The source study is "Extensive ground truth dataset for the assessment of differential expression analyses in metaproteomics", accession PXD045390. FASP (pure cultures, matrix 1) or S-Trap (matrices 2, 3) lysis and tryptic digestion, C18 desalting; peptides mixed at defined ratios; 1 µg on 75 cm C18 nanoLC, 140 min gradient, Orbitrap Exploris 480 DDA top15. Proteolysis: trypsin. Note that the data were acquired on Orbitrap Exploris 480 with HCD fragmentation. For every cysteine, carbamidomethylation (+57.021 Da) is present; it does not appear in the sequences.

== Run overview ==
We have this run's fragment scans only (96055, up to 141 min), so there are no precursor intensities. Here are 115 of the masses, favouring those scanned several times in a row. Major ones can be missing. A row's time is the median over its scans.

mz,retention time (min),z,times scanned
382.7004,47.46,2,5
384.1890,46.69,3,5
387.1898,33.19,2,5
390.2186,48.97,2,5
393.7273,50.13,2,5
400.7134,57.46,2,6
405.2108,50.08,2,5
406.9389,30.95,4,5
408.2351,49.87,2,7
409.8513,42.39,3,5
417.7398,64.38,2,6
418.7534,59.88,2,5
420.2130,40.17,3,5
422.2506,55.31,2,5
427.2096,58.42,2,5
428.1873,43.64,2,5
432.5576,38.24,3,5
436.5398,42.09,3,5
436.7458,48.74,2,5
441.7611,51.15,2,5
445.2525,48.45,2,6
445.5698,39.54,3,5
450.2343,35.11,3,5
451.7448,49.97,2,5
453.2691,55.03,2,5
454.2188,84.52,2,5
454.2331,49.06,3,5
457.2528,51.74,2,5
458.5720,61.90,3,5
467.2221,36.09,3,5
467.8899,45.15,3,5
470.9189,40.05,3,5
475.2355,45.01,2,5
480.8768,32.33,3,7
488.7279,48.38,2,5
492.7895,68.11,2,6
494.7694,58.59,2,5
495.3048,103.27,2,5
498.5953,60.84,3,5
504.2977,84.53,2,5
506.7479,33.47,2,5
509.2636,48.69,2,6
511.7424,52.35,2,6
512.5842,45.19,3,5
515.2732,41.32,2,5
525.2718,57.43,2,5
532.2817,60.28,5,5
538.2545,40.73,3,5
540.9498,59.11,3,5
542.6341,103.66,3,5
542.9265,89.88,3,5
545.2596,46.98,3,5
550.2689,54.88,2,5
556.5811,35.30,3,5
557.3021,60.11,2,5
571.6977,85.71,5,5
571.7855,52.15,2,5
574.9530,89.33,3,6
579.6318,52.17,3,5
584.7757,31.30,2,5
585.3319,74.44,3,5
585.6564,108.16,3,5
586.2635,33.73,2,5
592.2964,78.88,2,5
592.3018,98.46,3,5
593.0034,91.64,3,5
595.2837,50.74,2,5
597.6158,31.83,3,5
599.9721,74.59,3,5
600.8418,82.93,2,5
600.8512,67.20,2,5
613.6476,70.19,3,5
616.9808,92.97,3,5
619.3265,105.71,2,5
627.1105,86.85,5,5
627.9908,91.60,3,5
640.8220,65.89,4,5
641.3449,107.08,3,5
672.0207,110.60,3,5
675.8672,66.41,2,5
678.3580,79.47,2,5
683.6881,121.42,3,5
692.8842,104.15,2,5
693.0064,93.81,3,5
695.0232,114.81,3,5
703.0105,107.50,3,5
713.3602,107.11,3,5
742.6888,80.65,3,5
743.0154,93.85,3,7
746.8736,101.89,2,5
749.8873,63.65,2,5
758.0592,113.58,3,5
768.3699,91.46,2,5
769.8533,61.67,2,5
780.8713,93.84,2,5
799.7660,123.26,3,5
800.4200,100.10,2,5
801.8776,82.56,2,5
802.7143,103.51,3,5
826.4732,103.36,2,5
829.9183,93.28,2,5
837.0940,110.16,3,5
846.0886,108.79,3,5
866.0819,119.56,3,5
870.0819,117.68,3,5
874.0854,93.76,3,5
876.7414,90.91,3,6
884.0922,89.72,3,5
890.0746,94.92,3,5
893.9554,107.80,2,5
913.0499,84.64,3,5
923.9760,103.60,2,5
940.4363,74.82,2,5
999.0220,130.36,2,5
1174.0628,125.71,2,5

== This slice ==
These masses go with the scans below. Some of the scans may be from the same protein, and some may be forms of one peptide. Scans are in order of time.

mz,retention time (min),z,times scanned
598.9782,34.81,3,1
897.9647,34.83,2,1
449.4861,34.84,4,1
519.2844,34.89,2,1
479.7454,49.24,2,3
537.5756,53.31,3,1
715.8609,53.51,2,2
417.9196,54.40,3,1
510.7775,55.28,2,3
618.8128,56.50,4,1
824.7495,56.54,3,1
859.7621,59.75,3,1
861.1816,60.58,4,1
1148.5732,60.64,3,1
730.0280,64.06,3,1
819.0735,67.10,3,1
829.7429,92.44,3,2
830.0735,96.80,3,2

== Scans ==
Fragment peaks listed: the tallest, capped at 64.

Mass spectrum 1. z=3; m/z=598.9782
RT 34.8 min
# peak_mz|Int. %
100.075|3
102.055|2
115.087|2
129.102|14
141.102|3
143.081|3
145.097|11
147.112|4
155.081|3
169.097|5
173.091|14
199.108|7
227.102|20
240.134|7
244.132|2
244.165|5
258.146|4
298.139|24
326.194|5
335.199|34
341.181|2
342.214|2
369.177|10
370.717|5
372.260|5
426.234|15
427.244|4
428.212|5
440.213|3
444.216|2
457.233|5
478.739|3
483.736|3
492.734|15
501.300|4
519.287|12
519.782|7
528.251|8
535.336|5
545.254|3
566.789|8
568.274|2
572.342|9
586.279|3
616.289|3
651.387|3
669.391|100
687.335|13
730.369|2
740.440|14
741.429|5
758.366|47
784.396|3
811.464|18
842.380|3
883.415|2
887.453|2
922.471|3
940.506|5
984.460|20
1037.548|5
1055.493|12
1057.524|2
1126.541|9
Call: ATEDKAAAPEAAPAEKPK
Probability: 99%
Next best: -
Peak annotations: 147.112 is y1, 244.165 is y2, 372.260 is y3, 501.300 is y4, 572.342 is y5, 669.391 is y6, 335.199 is y6^2, 370.717 is y7^2, 811.464 is y8, 940.506 is y9, 1037.548 is y10, 519.287 is y10^2, 173.091 is b2, 545.254 is b5, 616.289 is b6, 687.335 is b7, 758.366 is b8, 428.212 is b9^2, 984.460 is b10, 492.734 is b10^2, 1055.493 is b11, 528.251 is b11^2, 1126.541 is b12, 129.102 is y1-18, 651.387 is y6-18, 326.194 is y6-18^2, 155.081 is b2-18, 483.736 is b10-18^2, 145.097 is a2, 730.369 is a8, 115.087 is int(AA-28), 141.102 is int(AP-28), 143.081 is int(AA), 169.097 is int(AP), 199.108 is int(PE-28), 227.102 is int(PE), 240.134 is int(AAP), 258.146 is int(EK), 298.139 is int(APE), 342.214 is int(KAAA), 369.177 is int(AAPE), 426.234 is int(PAEK), 102.055 is immonium E

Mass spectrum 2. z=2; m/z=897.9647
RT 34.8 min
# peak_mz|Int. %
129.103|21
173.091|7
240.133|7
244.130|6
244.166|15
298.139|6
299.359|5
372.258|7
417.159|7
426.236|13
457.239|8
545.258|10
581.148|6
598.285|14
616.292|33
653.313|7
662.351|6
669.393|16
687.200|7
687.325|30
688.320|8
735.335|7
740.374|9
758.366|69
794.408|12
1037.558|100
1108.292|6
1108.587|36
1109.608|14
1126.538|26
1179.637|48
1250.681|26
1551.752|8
The same neutral mass as scan 1, in a different charge state and at about the same time. Shared peaks include scan 1's b6, b7, b8, b12, y2, y3, y6 and y10.
Call: ATEDKAAAPEAAPAEKPK
Probability: 99%
Next best: -
Peak annotations: 244.166 is y2, 372.258 is y3, 669.393 is y6, 1037.558 is y10, 1108.587 is y11, 1179.637 is y12, 1250.681 is y13, 173.091 is b2, 417.159 is b4, 545.258 is b5, 616.292 is b6, 687.325 is b7, 758.366 is b8, 1126.538 is b12, 1551.752 is b16, 129.103 is y1-18, 598.285 is b6-18, 240.133 is int(AAP), 244.130 is int(DK), 298.139 is int(APE), 426.236 is int(PAEK)

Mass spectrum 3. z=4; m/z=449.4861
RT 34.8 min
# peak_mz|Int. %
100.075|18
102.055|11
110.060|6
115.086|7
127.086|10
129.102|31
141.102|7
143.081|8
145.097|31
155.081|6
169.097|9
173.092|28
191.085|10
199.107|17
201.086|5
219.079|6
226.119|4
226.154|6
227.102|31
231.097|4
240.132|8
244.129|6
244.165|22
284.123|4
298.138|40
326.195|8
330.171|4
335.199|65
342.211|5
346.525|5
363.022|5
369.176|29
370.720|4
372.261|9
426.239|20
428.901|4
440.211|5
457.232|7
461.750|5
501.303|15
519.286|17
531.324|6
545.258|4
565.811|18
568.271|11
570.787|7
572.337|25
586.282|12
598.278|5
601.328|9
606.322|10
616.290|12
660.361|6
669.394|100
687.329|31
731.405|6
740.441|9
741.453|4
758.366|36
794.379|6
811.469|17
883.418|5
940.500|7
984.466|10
The same neutral mass as scan 2, at another charge and at about the same time. The peaks in common include that scan's b2, b5, b6, b7, b8, y2, y3 and y6.
Call: ATEDKAAAPEAAPAEKPK
Probability: 99%
Next best: -
Peak annotations: 244.165 is y2, 372.261 is y3, 501.303 is y4, 572.337 is y5, 669.394 is y6, 335.199 is y6^2, 740.441 is y7, 370.720 is y7^2, 811.469 is y8, 940.500 is y9, 519.286 is y10^2, 346.525 is y10^3, 173.092 is b2, 545.258 is b5, 616.290 is b6, 687.329 is b7, 758.366 is b8, 984.466 is b10, 129.102 is y1-18, 226.154 is y2-18, 326.195 is y6-18^2, 461.750 is y9-18^2, 155.081 is b2-18, 284.123 is b3-18, 598.278 is b6-18, 145.097 is a2, 115.086 is int(AA-28), 141.102 is int(AP-28), 143.081 is int(AA), 169.097 is int(AP), 199.107 is int(PE-28), 201.086 is int(EA), 227.102 is int(PE), 231.097 is int(TE), 240.132 is int(AAP), 244.129 is int(DK), 298.138 is int(APE), 342.211 is int(KAAA), 369.176 is int(AAPE), 102.055 is immonium E

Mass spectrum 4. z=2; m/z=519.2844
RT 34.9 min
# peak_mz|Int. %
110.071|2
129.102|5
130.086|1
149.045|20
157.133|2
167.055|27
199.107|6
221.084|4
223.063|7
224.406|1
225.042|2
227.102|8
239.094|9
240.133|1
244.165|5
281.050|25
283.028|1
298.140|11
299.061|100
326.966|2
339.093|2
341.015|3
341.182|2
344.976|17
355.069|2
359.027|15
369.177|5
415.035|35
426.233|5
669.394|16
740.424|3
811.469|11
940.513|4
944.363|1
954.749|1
Against scan 1, this peptide measures about 757.36 Da lighter. The peaks in common include that scan's y2, y6, y8 and y9. Shifted by that mass: scan 1's b10 to 227.102 (b2 here), b11 to 298.140 (b3 here), b12 to 369.177 (b4 here).
Call: PEAAPAEKPK
Probability: 99%
Next best: -
Peak annotations: 244.165 is y2, 669.394 is y6, 740.424 is y7, 811.469 is y8, 940.513 is y9, 227.102 is b2, 298.140 is b3, 369.177 is b4, 129.102 is y1-18, 130.086 is y1-17, 199.107 is a2, 341.182 is a4

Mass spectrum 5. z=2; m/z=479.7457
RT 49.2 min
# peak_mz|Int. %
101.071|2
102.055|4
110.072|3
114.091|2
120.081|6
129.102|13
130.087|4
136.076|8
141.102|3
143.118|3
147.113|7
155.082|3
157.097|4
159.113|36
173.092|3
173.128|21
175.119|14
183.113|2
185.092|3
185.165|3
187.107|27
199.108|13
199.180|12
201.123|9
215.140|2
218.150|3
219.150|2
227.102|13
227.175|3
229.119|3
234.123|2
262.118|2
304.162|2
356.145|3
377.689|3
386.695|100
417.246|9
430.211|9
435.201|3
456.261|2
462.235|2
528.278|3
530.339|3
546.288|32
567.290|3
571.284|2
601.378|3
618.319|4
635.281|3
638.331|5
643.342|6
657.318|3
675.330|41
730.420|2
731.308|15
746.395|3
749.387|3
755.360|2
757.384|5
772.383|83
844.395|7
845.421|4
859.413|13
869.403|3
Call: VSPEELER
Probability: 99%
Next best: -
Peak annotations: 175.119 is y1, 304.162 is y2, 417.246 is y3, 546.288 is y4, 675.330 is y5, 772.383 is y6, 386.695 is y6^2, 859.413 is y7, 430.211 is y7^2, 187.107 is b2, 528.278 is y4-18, 657.318 is y5-18, 755.360 is y6-17, 377.689 is y6-18^2, 159.113 is a2, 157.097 is int(SP-28), 185.092 is int(SP), 199.108 is int(PE-28), 227.102 is int(PE), 356.145 is int(PEE), 102.055 is immonium E

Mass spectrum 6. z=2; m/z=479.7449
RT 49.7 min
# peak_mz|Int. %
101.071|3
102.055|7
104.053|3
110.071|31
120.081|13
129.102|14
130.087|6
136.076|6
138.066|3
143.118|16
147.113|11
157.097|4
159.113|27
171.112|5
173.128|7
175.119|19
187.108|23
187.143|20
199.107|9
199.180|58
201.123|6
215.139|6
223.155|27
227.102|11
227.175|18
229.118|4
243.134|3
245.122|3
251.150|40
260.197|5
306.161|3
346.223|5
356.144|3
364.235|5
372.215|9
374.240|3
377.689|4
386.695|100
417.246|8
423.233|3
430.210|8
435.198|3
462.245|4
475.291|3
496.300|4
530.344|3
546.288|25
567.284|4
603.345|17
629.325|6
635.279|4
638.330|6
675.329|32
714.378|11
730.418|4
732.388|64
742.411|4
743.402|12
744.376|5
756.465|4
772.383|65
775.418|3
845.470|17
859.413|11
The same precursor as scan 5 and at about the same time. Shared peaks include scan 5's y1, y3, y4, y5, y6, y6^2, y7 and y7^2.
Call: VSPEELER
Probability: 99%
Next best: -
Peak annotations: 175.119 is y1, 417.246 is y3, 546.288 is y4, 675.329 is y5, 772.383 is y6, 386.695 is y6^2, 859.413 is y7, 430.210 is y7^2, 187.108 is b2, 377.689 is y6-18^2, 159.113 is a2, 356.144 is int(PEE), 102.055 is immonium E
Likely also present: IIEGATNLK, 2+, precursor 479.78. Ions: 147.113 is y1, 227.175 is b2, 260.197 is y2, 374.240 is y3, 475.291 is y4, 603.345 is y6, 732.388 is y7, 845.470 is y8

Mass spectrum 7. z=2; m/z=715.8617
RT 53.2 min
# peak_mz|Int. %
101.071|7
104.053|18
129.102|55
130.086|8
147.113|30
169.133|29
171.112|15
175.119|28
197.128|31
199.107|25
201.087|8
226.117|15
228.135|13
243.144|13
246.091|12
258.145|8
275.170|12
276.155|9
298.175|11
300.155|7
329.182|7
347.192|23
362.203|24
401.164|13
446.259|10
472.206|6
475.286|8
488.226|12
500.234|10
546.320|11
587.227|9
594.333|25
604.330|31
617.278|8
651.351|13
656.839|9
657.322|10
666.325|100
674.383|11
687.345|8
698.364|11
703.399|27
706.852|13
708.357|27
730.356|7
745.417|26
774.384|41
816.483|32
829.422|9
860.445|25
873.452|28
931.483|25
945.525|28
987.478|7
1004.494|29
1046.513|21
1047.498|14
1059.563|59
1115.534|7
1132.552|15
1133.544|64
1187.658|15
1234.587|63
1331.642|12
Call: VPTSDADAQALSGAK
Probability: 99%
Next best: -
Peak annotations: 147.113 is y1, 275.170 is y3, 362.203 is y4, 475.286 is y5, 546.320 is y6, 674.383 is y7, 745.417 is y8, 860.445 is y9, 931.483 is y10, 1046.513 is y11, 1133.544 is y12, 1234.587 is y13, 1331.642 is y14, 666.325 is y14^2, 197.128 is b2, 298.175 is b3, 500.234 is b5, 129.102 is y1-18, 130.086 is y1-17, 258.145 is y3-17, 329.182 is y7-17^2, 1115.534 is y12-18, 657.322 is y14-18^2, 169.133 is a2, 706.852 is precursor-18^2, 171.112 is int(PT-28), 199.107 is int(PT), 401.164 is int(PTSD), 472.206 is int(PTSDA), 587.227 is int(PTSDAD), 101.071 is immonium Q
Likely also present: EAVQMVSANNNVR, 2+, precursor 716.35. Ions: 175.119 is y1, 201.087 is b2, 300.155 is b3, 774.384 is y7, 873.452 is y8, 1004.494 is y9, 1132.552 is y10

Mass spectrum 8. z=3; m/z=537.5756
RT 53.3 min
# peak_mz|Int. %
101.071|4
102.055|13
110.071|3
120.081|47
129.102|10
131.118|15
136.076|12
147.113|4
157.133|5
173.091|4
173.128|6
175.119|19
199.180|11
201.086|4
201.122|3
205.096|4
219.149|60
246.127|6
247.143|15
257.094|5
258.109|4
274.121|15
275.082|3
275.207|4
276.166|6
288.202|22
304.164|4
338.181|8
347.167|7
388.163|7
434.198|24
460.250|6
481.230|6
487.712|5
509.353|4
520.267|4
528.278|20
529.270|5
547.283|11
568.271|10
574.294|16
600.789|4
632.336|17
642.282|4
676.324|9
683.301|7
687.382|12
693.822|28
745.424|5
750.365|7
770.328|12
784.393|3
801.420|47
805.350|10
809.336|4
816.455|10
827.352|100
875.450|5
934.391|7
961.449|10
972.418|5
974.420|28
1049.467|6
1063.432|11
Call: DGERPSYEELSGDR via the M+1 peak
Probability: 90%
Next best: -
Peak annotations: 175.119 is y1, 347.167 is y3, 434.198 is y4, 547.283 is y5, 676.324 is y6, 642.282 is b6, 805.350 is b7, 934.391 is b8, 1063.432 is b9, 529.270 is y5-18, 102.055 is immonium E, 136.076 is immonium Y

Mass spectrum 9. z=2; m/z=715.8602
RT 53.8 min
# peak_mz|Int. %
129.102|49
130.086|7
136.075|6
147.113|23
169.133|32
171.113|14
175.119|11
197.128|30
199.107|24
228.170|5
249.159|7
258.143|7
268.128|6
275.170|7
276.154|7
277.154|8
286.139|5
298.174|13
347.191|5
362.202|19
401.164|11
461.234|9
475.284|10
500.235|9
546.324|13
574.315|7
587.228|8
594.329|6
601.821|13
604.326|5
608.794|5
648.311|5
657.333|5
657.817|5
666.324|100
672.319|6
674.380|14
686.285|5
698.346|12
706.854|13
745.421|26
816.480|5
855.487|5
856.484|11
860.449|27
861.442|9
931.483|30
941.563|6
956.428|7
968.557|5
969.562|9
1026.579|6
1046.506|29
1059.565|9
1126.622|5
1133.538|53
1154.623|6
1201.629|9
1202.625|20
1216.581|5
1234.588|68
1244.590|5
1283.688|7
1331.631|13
Same precursor as scan 7. Recurring here: scan 7's y8, y9, y10, y11, y12, y13, y14 and y14^2.
Call: VPTSDADAQALSGAK
Probability: 99%
Next best: -
Peak annotations: 147.113 is y1, 275.170 is y3, 362.202 is y4, 475.284 is y5, 546.324 is y6, 674.380 is y7, 745.421 is y8, 860.449 is y9, 931.483 is y10, 1046.506 is y11, 1133.538 is y12, 1234.588 is y13, 1331.631 is y14, 666.324 is y14^2, 197.128 is b2, 298.174 is b3, 500.235 is b5, 956.428 is b10, 129.102 is y1-18, 130.086 is y1-17, 258.143 is y3-17, 1216.581 is y13-18, 608.794 is y13-18^2, 657.817 is y14-17^2, 169.133 is a2, 706.854 is precursor-18^2, 171.113 is int(PT-28), 199.107 is int(PT), 268.128 is int(PTS-18), 286.139 is int(PTS), 401.164 is int(PTSD), 587.228 is int(PTSDAD)

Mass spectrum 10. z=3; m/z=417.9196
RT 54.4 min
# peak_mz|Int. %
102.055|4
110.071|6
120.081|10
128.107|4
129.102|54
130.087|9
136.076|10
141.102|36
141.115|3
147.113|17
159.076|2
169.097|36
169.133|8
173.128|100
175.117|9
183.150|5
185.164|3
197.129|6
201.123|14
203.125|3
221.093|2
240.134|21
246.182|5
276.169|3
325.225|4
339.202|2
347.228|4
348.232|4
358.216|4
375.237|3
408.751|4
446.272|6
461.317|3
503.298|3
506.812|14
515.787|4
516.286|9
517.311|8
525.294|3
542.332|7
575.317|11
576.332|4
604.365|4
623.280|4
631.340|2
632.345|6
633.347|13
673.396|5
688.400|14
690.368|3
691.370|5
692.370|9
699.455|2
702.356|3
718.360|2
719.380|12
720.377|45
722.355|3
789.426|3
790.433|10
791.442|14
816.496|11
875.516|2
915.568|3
Call: APAPVKLEAVTR
Probability: 99%
Next best: -
Peak annotations: 175.117 is y1, 276.169 is y2, 375.237 is y3, 446.272 is y4, 575.317 is y5, 688.400 is y6, 816.496 is y7, 408.751 is y7^2, 915.568 is y8, 506.812 is y9^2, 542.332 is y10^2, 169.097 is b2, 240.134 is b3, 358.216 is y3-17, 141.102 is a2, 325.225 is int(PVK), 102.055 is immonium E

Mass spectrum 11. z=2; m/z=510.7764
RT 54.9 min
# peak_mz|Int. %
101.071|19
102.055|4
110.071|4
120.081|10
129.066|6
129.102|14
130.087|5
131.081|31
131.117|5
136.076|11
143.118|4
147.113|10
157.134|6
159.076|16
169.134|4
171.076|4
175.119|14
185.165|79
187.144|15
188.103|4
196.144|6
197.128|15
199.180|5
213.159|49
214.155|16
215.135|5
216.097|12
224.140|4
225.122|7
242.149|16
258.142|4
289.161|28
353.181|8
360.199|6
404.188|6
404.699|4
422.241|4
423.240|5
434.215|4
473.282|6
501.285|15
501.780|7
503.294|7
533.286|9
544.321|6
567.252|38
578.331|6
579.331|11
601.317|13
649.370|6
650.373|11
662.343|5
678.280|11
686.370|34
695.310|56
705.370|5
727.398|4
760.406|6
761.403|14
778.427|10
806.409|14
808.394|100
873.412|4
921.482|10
Call: VIIQYDNR
Probability: 99%
Next best: -
Peak annotations: 175.119 is y1, 289.161 is y2, 404.188 is y3, 567.252 is y4, 695.310 is y5, 808.394 is y6, 404.699 is y6^2, 921.482 is y7, 213.159 is b2, 678.280 is y5-17, 185.165 is a2, 214.155 is int(IQ-28), 242.149 is int(IQ), 101.071 is immonium Q, 136.076 is immonium Y
Likely also present: SAGLSDRGEIAIGQR, 3+, precursor 510.61. Ions: 159.076 is b2, 216.097 is b3, 360.199 is y3, 473.282 is y4, 544.321 is y5

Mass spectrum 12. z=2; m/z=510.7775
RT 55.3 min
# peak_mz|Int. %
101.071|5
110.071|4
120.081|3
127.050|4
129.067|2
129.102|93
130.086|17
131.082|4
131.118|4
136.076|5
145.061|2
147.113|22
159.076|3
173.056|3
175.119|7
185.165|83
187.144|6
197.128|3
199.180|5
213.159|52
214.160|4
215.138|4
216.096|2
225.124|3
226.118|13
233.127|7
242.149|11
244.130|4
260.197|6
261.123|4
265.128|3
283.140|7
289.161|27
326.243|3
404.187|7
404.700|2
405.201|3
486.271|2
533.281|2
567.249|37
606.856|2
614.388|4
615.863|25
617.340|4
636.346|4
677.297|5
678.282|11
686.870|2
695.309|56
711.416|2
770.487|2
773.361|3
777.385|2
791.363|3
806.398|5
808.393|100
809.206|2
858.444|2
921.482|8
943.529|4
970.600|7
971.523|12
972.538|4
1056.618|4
The same precursor as scan 11 and at about the same time. Shared peaks include scan 11's y1, y2, y3, y4, y5, y6, y6^2 and y7.
Call: VIIQYDNR
Probability: 99%
Next best: -
Peak annotations: 175.119 is y1, 289.161 is y2, 404.187 is y3, 567.249 is y4, 695.309 is y5, 808.393 is y6, 404.700 is y6^2, 921.482 is y7, 213.159 is b2, 326.243 is b3, 677.297 is y5-18, 678.282 is y5-17, 791.363 is y6-17, 185.165 is a2, 242.149 is int(IQ), 101.071 is immonium Q, 136.076 is immonium Y

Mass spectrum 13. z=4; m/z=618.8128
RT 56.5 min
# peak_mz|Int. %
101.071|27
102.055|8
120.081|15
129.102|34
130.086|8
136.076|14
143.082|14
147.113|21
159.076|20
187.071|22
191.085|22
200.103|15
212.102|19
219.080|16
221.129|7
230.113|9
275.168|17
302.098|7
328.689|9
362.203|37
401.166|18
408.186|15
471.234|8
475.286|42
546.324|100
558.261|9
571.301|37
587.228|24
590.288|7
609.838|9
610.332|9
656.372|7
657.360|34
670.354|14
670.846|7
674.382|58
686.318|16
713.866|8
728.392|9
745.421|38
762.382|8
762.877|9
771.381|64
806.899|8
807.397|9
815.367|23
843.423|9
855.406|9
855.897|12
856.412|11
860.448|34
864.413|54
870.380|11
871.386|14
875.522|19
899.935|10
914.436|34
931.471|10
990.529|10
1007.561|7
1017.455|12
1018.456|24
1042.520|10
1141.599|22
Against scan 7, the neutral mass is about 1041.51 Da heavier. The peaks in common include scan 7's y1, y3, y4, y5, y6, y7, y8 and y9.
Call: QRADSQEVKVPTSDADAQALSGAK
Probability: 98%
Next best: -
Peak annotations: 147.113 is y1, 275.168 is y3, 362.203 is y4, 475.286 is y5, 546.324 is y6, 674.382 is y7, 745.421 is y8, 860.448 is y9, 471.234 is b4, 558.261 is b5, 686.318 is b6, 815.367 is b7, 408.186 is b7^2, 914.436 is b8, 1042.520 is b9, 1141.599 is b10, 571.301 is b10^2, 670.354 is b12^2, 713.866 is b13^2, 771.381 is b14^2, 806.899 is b15^2, 864.413 is b16^2, 899.935 is b17^2, 129.102 is y1-18, 130.086 is y1-17, 656.372 is y7-18, 657.360 is y7-17, 328.689 is y7-18^2, 728.392 is y8-17, 843.423 is y9-17, 762.382 is b14-18^2, 855.406 is b16-18^2, 855.897 is b16-17^2, 101.071 is a1, 159.076 is int(AD-28), 187.071 is int(AD), 200.103 is int(AQ), 302.098 is int(DAD), 401.166 is int(PTSD), 587.228 is int(PTSDAD), 102.055 is immonium E, 762.877 is b14-18^2 M+1, 807.397 is b15^2 M+1

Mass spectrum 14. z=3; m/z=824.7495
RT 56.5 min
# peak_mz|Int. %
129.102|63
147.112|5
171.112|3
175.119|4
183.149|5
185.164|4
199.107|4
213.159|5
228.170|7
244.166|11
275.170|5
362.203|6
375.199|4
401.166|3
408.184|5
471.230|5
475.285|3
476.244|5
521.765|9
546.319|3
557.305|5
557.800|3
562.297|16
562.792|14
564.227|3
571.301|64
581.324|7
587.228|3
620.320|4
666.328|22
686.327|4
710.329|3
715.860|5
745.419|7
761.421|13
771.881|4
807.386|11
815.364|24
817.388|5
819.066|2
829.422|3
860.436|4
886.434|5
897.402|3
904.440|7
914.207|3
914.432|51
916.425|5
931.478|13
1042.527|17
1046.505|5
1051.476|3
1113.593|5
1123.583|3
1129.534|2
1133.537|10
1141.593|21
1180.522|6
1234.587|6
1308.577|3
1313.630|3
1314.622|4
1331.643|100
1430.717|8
The same neutral mass as scan 13, in a different charge state and at about the same time. Recurring here: that scan's b10^2, y1, y3, y4, y5, y6, y8 and y9.
Call: QRADSQEVKVPTSDADAQALSGAK
Probability: 99%
Next best: -
Peak annotations: 147.112 is y1, 275.170 is y3, 362.203 is y4, 475.285 is y5, 546.319 is y6, 745.419 is y8, 860.436 is y9, 931.478 is y10, 1046.505 is y11, 1133.537 is y12, 1234.587 is y13, 1331.643 is y14, 666.328 is y14^2, 1430.717 is y15, 715.860 is y15^2, 471.230 is b4, 686.327 is b6, 815.364 is b7, 408.184 is b7^2, 914.432 is b8, 1042.527 is b9, 521.765 is b9^2, 1141.593 is b10, 571.301 is b10^2, 129.102 is y1-18, 1313.630 is y14-18, 1314.622 is y14-17, 897.402 is b8-17, 1123.583 is b10-18, 562.297 is b10-18^2, 562.792 is b10-17^2, 886.434 is a8, 1113.593 is a10, 819.066 is precursor-17^3, 171.112 is int(PT-28), 199.107 is int(PT), 228.170 is int(VK), 401.166 is int(PTSD), 587.228 is int(PTSDAD)

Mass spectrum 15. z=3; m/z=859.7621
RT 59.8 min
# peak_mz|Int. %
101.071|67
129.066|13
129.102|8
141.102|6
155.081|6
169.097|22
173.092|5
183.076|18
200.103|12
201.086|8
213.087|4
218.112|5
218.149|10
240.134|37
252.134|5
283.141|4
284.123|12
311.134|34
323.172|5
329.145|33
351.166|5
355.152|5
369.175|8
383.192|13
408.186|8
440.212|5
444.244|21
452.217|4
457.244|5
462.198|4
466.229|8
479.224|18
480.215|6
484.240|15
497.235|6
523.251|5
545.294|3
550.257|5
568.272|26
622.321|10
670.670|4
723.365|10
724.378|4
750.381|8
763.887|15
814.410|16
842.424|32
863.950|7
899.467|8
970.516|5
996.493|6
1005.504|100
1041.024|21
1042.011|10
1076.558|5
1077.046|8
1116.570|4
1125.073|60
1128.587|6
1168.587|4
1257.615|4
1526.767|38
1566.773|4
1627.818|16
Call: EAQPAAPDAVTPTAESAKPEATPEAK
Probability: 99%
Next best: -
Peak annotations: 218.149 is y2, 444.244 is y4, 545.294 is y5, 842.424 is y8, 970.516 is y9, 1128.587 is y11, 1526.767 is y15, 763.887 is y15^2, 1627.818 is y16, 814.410 is y16^2, 863.950 is y17^2, 899.467 is y18^2, 1005.504 is y20^2, 1041.024 is y21^2, 1125.073 is y23^2, 750.381 is y23^3, 201.086 is b2, 329.145 is b3, 497.235 is b5, 568.272 is b6, 129.102 is y1-18, 996.493 is y20-18^2, 183.076 is b2-18, 311.134 is b3-18, 408.186 is b4-18, 479.224 is b5-18, 550.257 is b6-18, 173.092 is a2, 141.102 is int(PA-28), 169.097 is int(PA), 200.103 is int(AQ), 213.087 is int(PD), 240.134 is int(PAA), 284.123 is int(APD), 383.192 is int(PDAV), 484.240 is int(PDAVT), 523.251 is int(PAAPDA), 101.071 is immonium Q

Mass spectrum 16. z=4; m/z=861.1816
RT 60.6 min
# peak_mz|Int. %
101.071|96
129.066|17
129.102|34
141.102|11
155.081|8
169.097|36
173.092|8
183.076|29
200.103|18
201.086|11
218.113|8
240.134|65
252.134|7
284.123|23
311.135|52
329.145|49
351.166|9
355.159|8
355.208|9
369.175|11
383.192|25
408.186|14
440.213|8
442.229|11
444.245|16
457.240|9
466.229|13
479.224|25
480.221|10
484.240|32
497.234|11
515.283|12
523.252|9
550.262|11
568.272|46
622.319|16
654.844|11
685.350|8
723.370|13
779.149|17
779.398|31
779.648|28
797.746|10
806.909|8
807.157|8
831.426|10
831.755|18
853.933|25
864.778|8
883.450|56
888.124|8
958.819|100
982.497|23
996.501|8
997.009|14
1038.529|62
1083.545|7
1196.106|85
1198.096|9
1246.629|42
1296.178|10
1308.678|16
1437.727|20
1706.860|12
Against scan 15, this peptide measures about 864.43 Da heavier. Recurring here: scan 15's b2, b3, b5 and b6. Shifted by that mass, divided by the ion's charge: that scan's y4 to 1308.678 (y13 here), y8 to 1706.860 (y17 here), y15^2 to 1196.106 (y24^2 here), y16^2 to 1246.629 (y25^2 here), y20^2 to 1437.727 (y29^2 here).
Call: EAQPAAPDAVTPTAESAKPEATPEAKPAAEAPAEK
Probability: 90%
Next best: -
Peak annotations: 444.245 is y4, 515.283 is y5, 883.450 is y9, 442.229 is y9^2, 1308.678 is y13, 654.844 is y13^2, 1706.860 is y17, 853.933 is y17^2, 997.009 is y20^2, 1196.106 is y24^2, 797.746 is y24^3, 1246.629 is y25^2, 831.426 is y25^3, 888.124 is y27^3, 1437.727 is y29^2, 958.819 is y29^3, 982.497 is y30^3, 1038.529 is y32^3, 779.149 is y32^4, 201.086 is b2, 329.145 is b3, 497.234 is b5, 568.272 is b6, 129.102 is y1-18, 183.076 is b2-18, 311.135 is b3-18, 408.186 is b4-18, 479.224 is b5-18, 550.262 is b6-18, 173.092 is a2, 141.102 is int(PA-28), 169.097 is int(PA), 200.103 is int(AQ), 240.134 is int(PAA), 284.123 is int(APD), 355.159 is int(AAPD), 369.175 is int(PAAE), 383.192 is int(PDAV), 440.213 is int(PAAEA), 484.240 is int(PDAVT), 523.252 is int(PAAPDA), 101.071 is immonium Q, 779.398 is y32^4 M+1, 779.648 is y32^4 M+2, 831.755 is y25^3 M+1

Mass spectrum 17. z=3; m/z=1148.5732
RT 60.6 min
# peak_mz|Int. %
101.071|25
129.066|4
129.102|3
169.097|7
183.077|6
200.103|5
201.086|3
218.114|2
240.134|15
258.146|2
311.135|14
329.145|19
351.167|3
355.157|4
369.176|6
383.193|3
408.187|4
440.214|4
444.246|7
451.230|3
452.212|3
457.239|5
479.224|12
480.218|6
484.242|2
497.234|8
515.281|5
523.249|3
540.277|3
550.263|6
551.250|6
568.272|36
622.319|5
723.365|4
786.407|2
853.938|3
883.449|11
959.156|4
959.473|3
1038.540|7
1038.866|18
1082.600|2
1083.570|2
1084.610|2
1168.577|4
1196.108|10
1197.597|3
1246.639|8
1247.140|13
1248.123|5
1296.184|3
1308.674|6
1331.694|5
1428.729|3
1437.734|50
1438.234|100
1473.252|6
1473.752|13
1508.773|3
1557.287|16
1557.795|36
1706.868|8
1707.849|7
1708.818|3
Call: EAQPAAPDAVTPTAESAKPEATPEAKPAAEAPAEK via the M+2 peak
Probability: 90%
Next best: -
Peak annotations: 444.246 is y4, 515.281 is y5, 258.146 is y5^2, 786.407 is y8, 883.449 is y9, 1082.600 is y11, 1308.674 is y13, 1706.868 is y17, 853.938 is y17^2, 1196.108 is y24^2, 1246.639 is y25^2, 1296.184 is y26^2, 1331.694 is y27^2, 1437.734 is y29^2, 1473.252 is y30^2, 1508.773 is y31^2, 1557.287 is y32^2, 201.086 is b2, 329.145 is b3, 497.234 is b5, 568.272 is b6, 129.102 is y1-18, 1428.729 is y29-18^2, 183.077 is b2-18, 311.135 is b3-18, 408.187 is b4-18, 479.224 is b5-18, 480.218 is b5-17, 550.263 is b6-18, 551.250 is b6-17, 540.277 is a6, 169.097 is int(PA), 200.103 is int(AQ), 240.134 is int(PAA), 369.176 is int(PAAE), 383.193 is int(PDAV), 440.214 is int(PAAEA), 484.242 is int(PDAVT), 101.071 is immonium Q, 1247.140 is y25^2 M+1, 1438.234 is y29^2 M+1, 1473.752 is y30^2 M+1, 1557.795 is y32^2 M+1

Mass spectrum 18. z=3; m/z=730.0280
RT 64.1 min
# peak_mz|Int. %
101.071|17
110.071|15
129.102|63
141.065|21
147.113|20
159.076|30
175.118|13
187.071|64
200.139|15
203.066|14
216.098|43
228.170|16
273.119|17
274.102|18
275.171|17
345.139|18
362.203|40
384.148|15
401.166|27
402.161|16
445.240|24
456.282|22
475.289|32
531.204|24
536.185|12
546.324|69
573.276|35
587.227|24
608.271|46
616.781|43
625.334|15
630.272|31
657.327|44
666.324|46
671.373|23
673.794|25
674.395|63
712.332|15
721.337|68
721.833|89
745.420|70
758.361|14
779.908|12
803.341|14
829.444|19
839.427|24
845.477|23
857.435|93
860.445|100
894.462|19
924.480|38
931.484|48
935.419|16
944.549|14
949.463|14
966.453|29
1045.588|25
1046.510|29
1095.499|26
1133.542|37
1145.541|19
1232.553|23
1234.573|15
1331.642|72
Compared with scan 13, this peptide measures about 284.16 Da lighter. Recurring here: scan 13's y1, y3, y4, y5, y6, y8 and y9. Shifted by that mass: that scan's b4 to 187.071 (b2 here), b5 to 274.102 (b3 here), b6 to 402.161 (b4 here), b7 to 531.204 (b5 here), b8 to 630.272 (b6 here).
Call: ADSQEVKVPTSDADAQALSGAK
Probability: 99%
Next best: -
Peak annotations: 147.113 is y1, 275.171 is y3, 362.203 is y4, 475.289 is y5, 546.324 is y6, 745.420 is y8, 860.445 is y9, 931.484 is y10, 1046.510 is y11, 1133.542 is y12, 1331.642 is y14, 666.324 is y14^2, 779.908 is y16^2, 829.444 is y17^2, 187.071 is b2, 274.102 is b3, 402.161 is b4, 531.204 is b5, 630.272 is b6, 758.361 is b7, 857.435 is b8, 129.102 is y1-18, 200.139 is y2-18, 384.148 is b4-18, 839.427 is b8-18, 159.076 is a2, 203.066 is int(DS), 216.098 is int(SQ), 228.170 is int(VK), 345.139 is int(SQE), 401.166 is int(PTSD), 456.282 is int(EVKV), 587.227 is int(PTSDAD), 101.071 is immonium Q
Likely also present: VCM[+15.9949]EPGIPDPNSK, 2+, precursor 730.34. Ions: 445.240 is y4, 536.185 is b4, 803.341 is b7, 924.480 is y9

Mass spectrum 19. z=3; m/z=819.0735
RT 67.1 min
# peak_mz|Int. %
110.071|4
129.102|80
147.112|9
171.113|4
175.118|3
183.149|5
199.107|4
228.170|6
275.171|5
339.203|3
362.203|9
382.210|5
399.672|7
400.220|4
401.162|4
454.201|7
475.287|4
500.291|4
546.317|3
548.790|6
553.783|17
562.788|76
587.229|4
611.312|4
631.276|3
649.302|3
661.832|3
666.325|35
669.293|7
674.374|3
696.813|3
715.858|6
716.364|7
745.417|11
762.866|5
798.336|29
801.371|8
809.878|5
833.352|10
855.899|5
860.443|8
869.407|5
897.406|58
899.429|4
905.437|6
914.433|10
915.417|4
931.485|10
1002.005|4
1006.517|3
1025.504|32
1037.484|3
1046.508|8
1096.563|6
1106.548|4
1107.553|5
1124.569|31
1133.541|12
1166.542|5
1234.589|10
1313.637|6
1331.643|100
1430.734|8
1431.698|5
Relative to scan 13, the neutral mass is about 17.02 Da lighter. The peaks in common include that scan's y1, y3, y4, y5, y6, y8 and y9. Shifted by that mass, divided by the ion's charge: scan 13's b4 to 454.201, b6 to 669.293, b7 to 798.336, b7^2 to 399.672, b8 to 897.406.
Call: [-17.0265]-QRADSQEVKVPTSDADAQALSGAK
Probability: 99%
Next best: -
Peak annotations: 147.112 is y1, 275.171 is y3, 362.203 is y4, 475.287 is y5, 546.317 is y6, 745.417 is y8, 860.443 is y9, 931.485 is y10, 1046.508 is y11, 1133.541 is y12, 1234.589 is y13, 1331.643 is y14, 666.325 is y14^2, 715.858 is y15^2, 454.201 is b4, 669.293 is b6, 798.336 is b7, 399.672 is b7^2, 897.406 is b8, 1025.504 is b9, 1124.569 is b10, 562.788 is b10^2, 611.312 is b11^2, 661.832 is b12^2, 762.866 is b14^2, 855.899 is b16^2, 129.102 is y1-18, 1313.637 is y14-18, 1106.548 is b10-18, 553.783 is b10-18^2, 869.407 is a8, 171.113 is int(PT-28), 199.107 is int(PT), 228.170 is int(VK), 400.220 is int(QALS), 587.229 is int(PTSDAD), 716.364 is y15^2 M+1, 1107.553 is b10-18 M+1

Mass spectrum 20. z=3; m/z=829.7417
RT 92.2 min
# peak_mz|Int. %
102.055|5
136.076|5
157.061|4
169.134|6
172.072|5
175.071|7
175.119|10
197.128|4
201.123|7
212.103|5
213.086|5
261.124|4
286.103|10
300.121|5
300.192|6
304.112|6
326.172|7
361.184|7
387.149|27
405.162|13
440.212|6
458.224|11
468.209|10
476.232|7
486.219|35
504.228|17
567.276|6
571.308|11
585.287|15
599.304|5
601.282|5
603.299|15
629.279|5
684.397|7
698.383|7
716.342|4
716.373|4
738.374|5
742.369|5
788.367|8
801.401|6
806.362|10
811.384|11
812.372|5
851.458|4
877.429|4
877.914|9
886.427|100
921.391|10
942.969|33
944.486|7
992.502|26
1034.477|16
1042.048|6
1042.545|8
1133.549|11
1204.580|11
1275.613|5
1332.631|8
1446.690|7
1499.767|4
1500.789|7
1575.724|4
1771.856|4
Call: SSETVVLPVENGAAVLDSDKDADR
Probability: 99%
Next best: -
Peak annotations: 175.119 is y1, 361.184 is y3, 806.362 is y7, 921.391 is y8, 1034.477 is y9, 1133.549 is y10, 567.276 is y10^2, 1204.580 is y11, 1275.613 is y12, 1332.631 is y13, 1446.690 is y14, 1575.724 is y15, 788.367 is y15^2, 1771.856 is y17, 886.427 is y17^2, 942.969 is y18^2, 992.502 is y19^2, 1042.048 is y20^2, 175.071 is b2, 304.112 is b3, 405.162 is b4, 504.228 is b5, 603.299 is b6, 877.429 is y17-18^2, 877.914 is y17-17^2, 157.061 is b2-18, 286.103 is b3-18, 387.149 is b4-18, 486.219 is b5-18, 585.287 is b6-18, 476.232 is a5, 169.134 is int(PV-28), 172.072 is int(NG), 197.128 is int(PV), 201.123 is int(TV), 300.192 is int(TVV), 326.172 is int(PVE), 440.212 is int(PVEN), 102.055 is immonium E, 1042.545 is y20^2 M+1

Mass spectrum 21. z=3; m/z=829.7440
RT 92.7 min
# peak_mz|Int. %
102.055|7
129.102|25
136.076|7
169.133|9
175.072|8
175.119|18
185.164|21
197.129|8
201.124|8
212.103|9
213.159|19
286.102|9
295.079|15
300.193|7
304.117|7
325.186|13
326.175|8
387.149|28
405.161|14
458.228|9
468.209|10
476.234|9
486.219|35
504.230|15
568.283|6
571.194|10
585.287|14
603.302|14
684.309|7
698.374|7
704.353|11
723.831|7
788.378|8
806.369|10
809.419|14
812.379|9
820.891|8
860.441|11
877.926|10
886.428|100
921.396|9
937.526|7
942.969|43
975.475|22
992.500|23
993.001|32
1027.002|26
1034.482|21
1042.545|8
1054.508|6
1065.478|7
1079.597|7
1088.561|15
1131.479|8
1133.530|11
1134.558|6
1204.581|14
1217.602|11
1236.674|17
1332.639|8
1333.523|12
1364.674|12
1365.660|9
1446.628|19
The same precursor as scan 20 and at about the same time. Shared peaks include that scan's y9, y10, y11, y13, y15^2, y17^2, y18^2 and y19^2.
Call: SSETVVLPVENGAAVLDSDKDADR
Probability: 99%
Next best: -
Peak annotations: 175.119 is y1, 806.369 is y7, 921.396 is y8, 1034.482 is y9, 1133.530 is y10, 1204.581 is y11, 1332.639 is y13, 723.831 is y14^2, 788.378 is y15^2, 886.428 is y17^2, 942.969 is y18^2, 992.500 is y19^2, 175.072 is b2, 304.117 is b3, 405.161 is b4, 504.230 is b5, 603.302 is b6, 877.926 is y17-17^2, 286.102 is b3-18, 387.149 is b4-18, 486.219 is b5-18, 585.287 is b6-18, 698.374 is b7-18, 476.234 is a5, 169.133 is int(PV-28), 185.164 is int(VL-28), 197.129 is int(PV), 201.124 is int(TV), 213.159 is int(VL), 300.193 is int(TVV), 102.055 is immonium E, 993.001 is y19^2 M+1

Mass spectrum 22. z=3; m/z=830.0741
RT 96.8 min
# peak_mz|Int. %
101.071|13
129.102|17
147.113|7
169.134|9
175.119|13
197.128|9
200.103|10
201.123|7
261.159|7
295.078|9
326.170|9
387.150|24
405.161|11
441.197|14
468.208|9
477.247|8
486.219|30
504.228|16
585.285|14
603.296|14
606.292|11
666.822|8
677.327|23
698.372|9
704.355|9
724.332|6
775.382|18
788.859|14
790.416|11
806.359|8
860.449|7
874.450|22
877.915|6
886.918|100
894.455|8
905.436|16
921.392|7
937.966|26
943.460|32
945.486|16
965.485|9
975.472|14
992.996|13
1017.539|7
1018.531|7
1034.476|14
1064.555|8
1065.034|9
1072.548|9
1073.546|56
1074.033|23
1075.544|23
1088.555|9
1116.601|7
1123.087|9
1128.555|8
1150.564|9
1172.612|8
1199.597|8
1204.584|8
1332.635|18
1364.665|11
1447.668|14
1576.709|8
Against scan 21, the neutral mass is about 0.99 Da heavier. The peaks in common include that scan's b5, b6, y1, y7, y8, y9, y11 and y13. Moved by the same mass, divided by the ion's charge: that scan's y14^2 to 724.332, y15^2 to 788.859, y17^2 to 886.918, y18^2 to 943.460, y19^2 to 992.996.
Call: SSETVVLPVEN[+0.9840]GAAVLDSDKDADR
Probability: 99%
Next best: -
Peak annotations: 175.119 is y1, 806.359 is y7, 921.392 is y8, 1034.476 is y9, 1204.584 is y11, 1332.635 is y13, 666.822 is y13^2, 1447.668 is y14, 724.332 is y14^2, 1576.709 is y15, 788.859 is y15^2, 886.918 is y17^2, 943.460 is y18^2, 992.996 is y19^2, 405.161 is b4, 504.228 is b5, 603.296 is b6, 877.915 is y17-18^2, 387.150 is b4-18, 486.219 is b5-18, 585.285 is b6-18, 698.372 is b7-18, 169.134 is int(PV-28), 197.128 is int(PV), 200.103 is int(GAA), 201.123 is int(TV), 326.170 is int(PVE), 441.197 is int(PVEN[+0.9840])

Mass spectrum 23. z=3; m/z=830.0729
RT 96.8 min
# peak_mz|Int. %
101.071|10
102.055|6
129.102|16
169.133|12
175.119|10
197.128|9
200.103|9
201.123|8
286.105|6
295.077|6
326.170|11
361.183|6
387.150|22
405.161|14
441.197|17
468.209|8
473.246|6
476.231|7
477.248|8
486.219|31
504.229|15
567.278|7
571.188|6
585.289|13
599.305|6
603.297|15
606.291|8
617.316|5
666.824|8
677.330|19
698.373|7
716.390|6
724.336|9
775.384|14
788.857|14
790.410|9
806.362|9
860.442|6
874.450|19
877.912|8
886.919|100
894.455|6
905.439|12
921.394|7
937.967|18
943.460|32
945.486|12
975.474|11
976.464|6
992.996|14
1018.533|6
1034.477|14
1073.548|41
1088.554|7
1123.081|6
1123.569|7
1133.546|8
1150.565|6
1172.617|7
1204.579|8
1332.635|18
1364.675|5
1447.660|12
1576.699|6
Same precursor as scan 22 and at about the same time. Recurring here: scan 22's y13^2, y14, y14^2, y15, y15^2, y17^2, y18^2 and y19^2.
Call: SSETVVLPVEN[+0.9840]GAAVLDSDKDADR
Probability: 99%
Next best: -
Peak annotations: 175.119 is y1, 361.183 is y3, 806.362 is y7, 921.394 is y8, 1034.477 is y9, 1133.546 is y10, 567.278 is y10^2, 1204.579 is y11, 1332.635 is y13, 666.824 is y13^2, 1447.660 is y14, 724.336 is y14^2, 1576.699 is y15, 788.857 is y15^2, 886.919 is y17^2, 943.460 is y18^2, 992.996 is y19^2, 405.161 is b4, 504.229 is b5, 603.297 is b6, 716.390 is b7, 877.912 is y17-18^2, 286.105 is b3-18, 387.150 is b4-18, 486.219 is b5-18, 585.289 is b6-18, 698.373 is b7-18, 476.231 is a5, 169.133 is int(PV-28), 197.128 is int(PV), 200.103 is int(GAA), 201.123 is int(TV), 326.170 is int(PVE), 441.197 is int(PVEN[+0.9840]), 102.055 is immonium E

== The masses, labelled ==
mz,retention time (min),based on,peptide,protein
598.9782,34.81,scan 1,ATEDKAAAPEAAPAEKPK,OmpA family protein (Q1MFN3)
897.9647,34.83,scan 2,ATEDKAAAPEAAPAEKPK,OmpA family protein (Q1MFN3)
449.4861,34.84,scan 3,ATEDKAAAPEAAPAEKPK,OmpA family protein (Q1MFN3)
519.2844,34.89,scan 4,PEAAPAEKPK,OmpA family protein (Q1MFN3)
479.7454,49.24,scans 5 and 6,VSPEELER,OmpA family protein (Q1MFN3)
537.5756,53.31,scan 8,DGERPSYEELSGDR via the M+1 peak,OmpA family protein (Q1MFN3)
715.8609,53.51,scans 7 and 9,VPTSDADAQALSGAK,OmpA family protein (Q1MFN3)
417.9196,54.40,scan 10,APAPVKLEAVTR,OmpA family protein (Q1MFN3)
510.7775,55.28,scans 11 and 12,VIIQYDNR,OmpA family protein (Q1MFN3)
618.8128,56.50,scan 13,QRADSQEVKVPTSDADAQALSGAK,OmpA family protein (Q1MFN3)
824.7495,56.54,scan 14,QRADSQEVKVPTSDADAQALSGAK,OmpA family protein (Q1MFN3)
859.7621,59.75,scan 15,EAQPAAPDAVTPTAESAKPEATPEAK,OmpA family protein (Q1MFN3)
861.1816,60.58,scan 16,EAQPAAPDAVTPTAESAKPEATPEAKPAAEAPAEK,OmpA family protein (Q1MFN3)
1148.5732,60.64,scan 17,EAQPAAPDAVTPTAESAKPEATPEAKPAAEAPAEK via the M+2 peak,OmpA family protein (Q1MFN3)
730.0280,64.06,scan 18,ADSQEVKVPTSDADAQALSGAK,OmpA family protein (Q1MFN3)
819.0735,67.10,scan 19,[-17.0265]-QRADSQEVKVPTSDADAQALSGAK,OmpA family protein (Q1MFN3)
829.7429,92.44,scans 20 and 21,SSETVVLPVENGAAVLDSDKDADR,OmpA family protein (Q1MFN3)
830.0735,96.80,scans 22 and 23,SSETVVLPVEN[+0.9840]GAAVLDSDKDADR,OmpA family protein (Q1MFN3)

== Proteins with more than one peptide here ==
- Scans 1, 2, 3, 4, 5, 6, 7, 8, 9, 10, 11, 12, 13, 14, 15, 16, 17, 18, 19, 20, 21, 22 and 23: 12 peptides of OmpA family protein (RL2752, Q1MFN3, Rhizobium johnstonii). These scans cover residues 209-243, 272-289, 336-343, 354-377, 390-425, 455-462 and 476-489 of its 729 residues.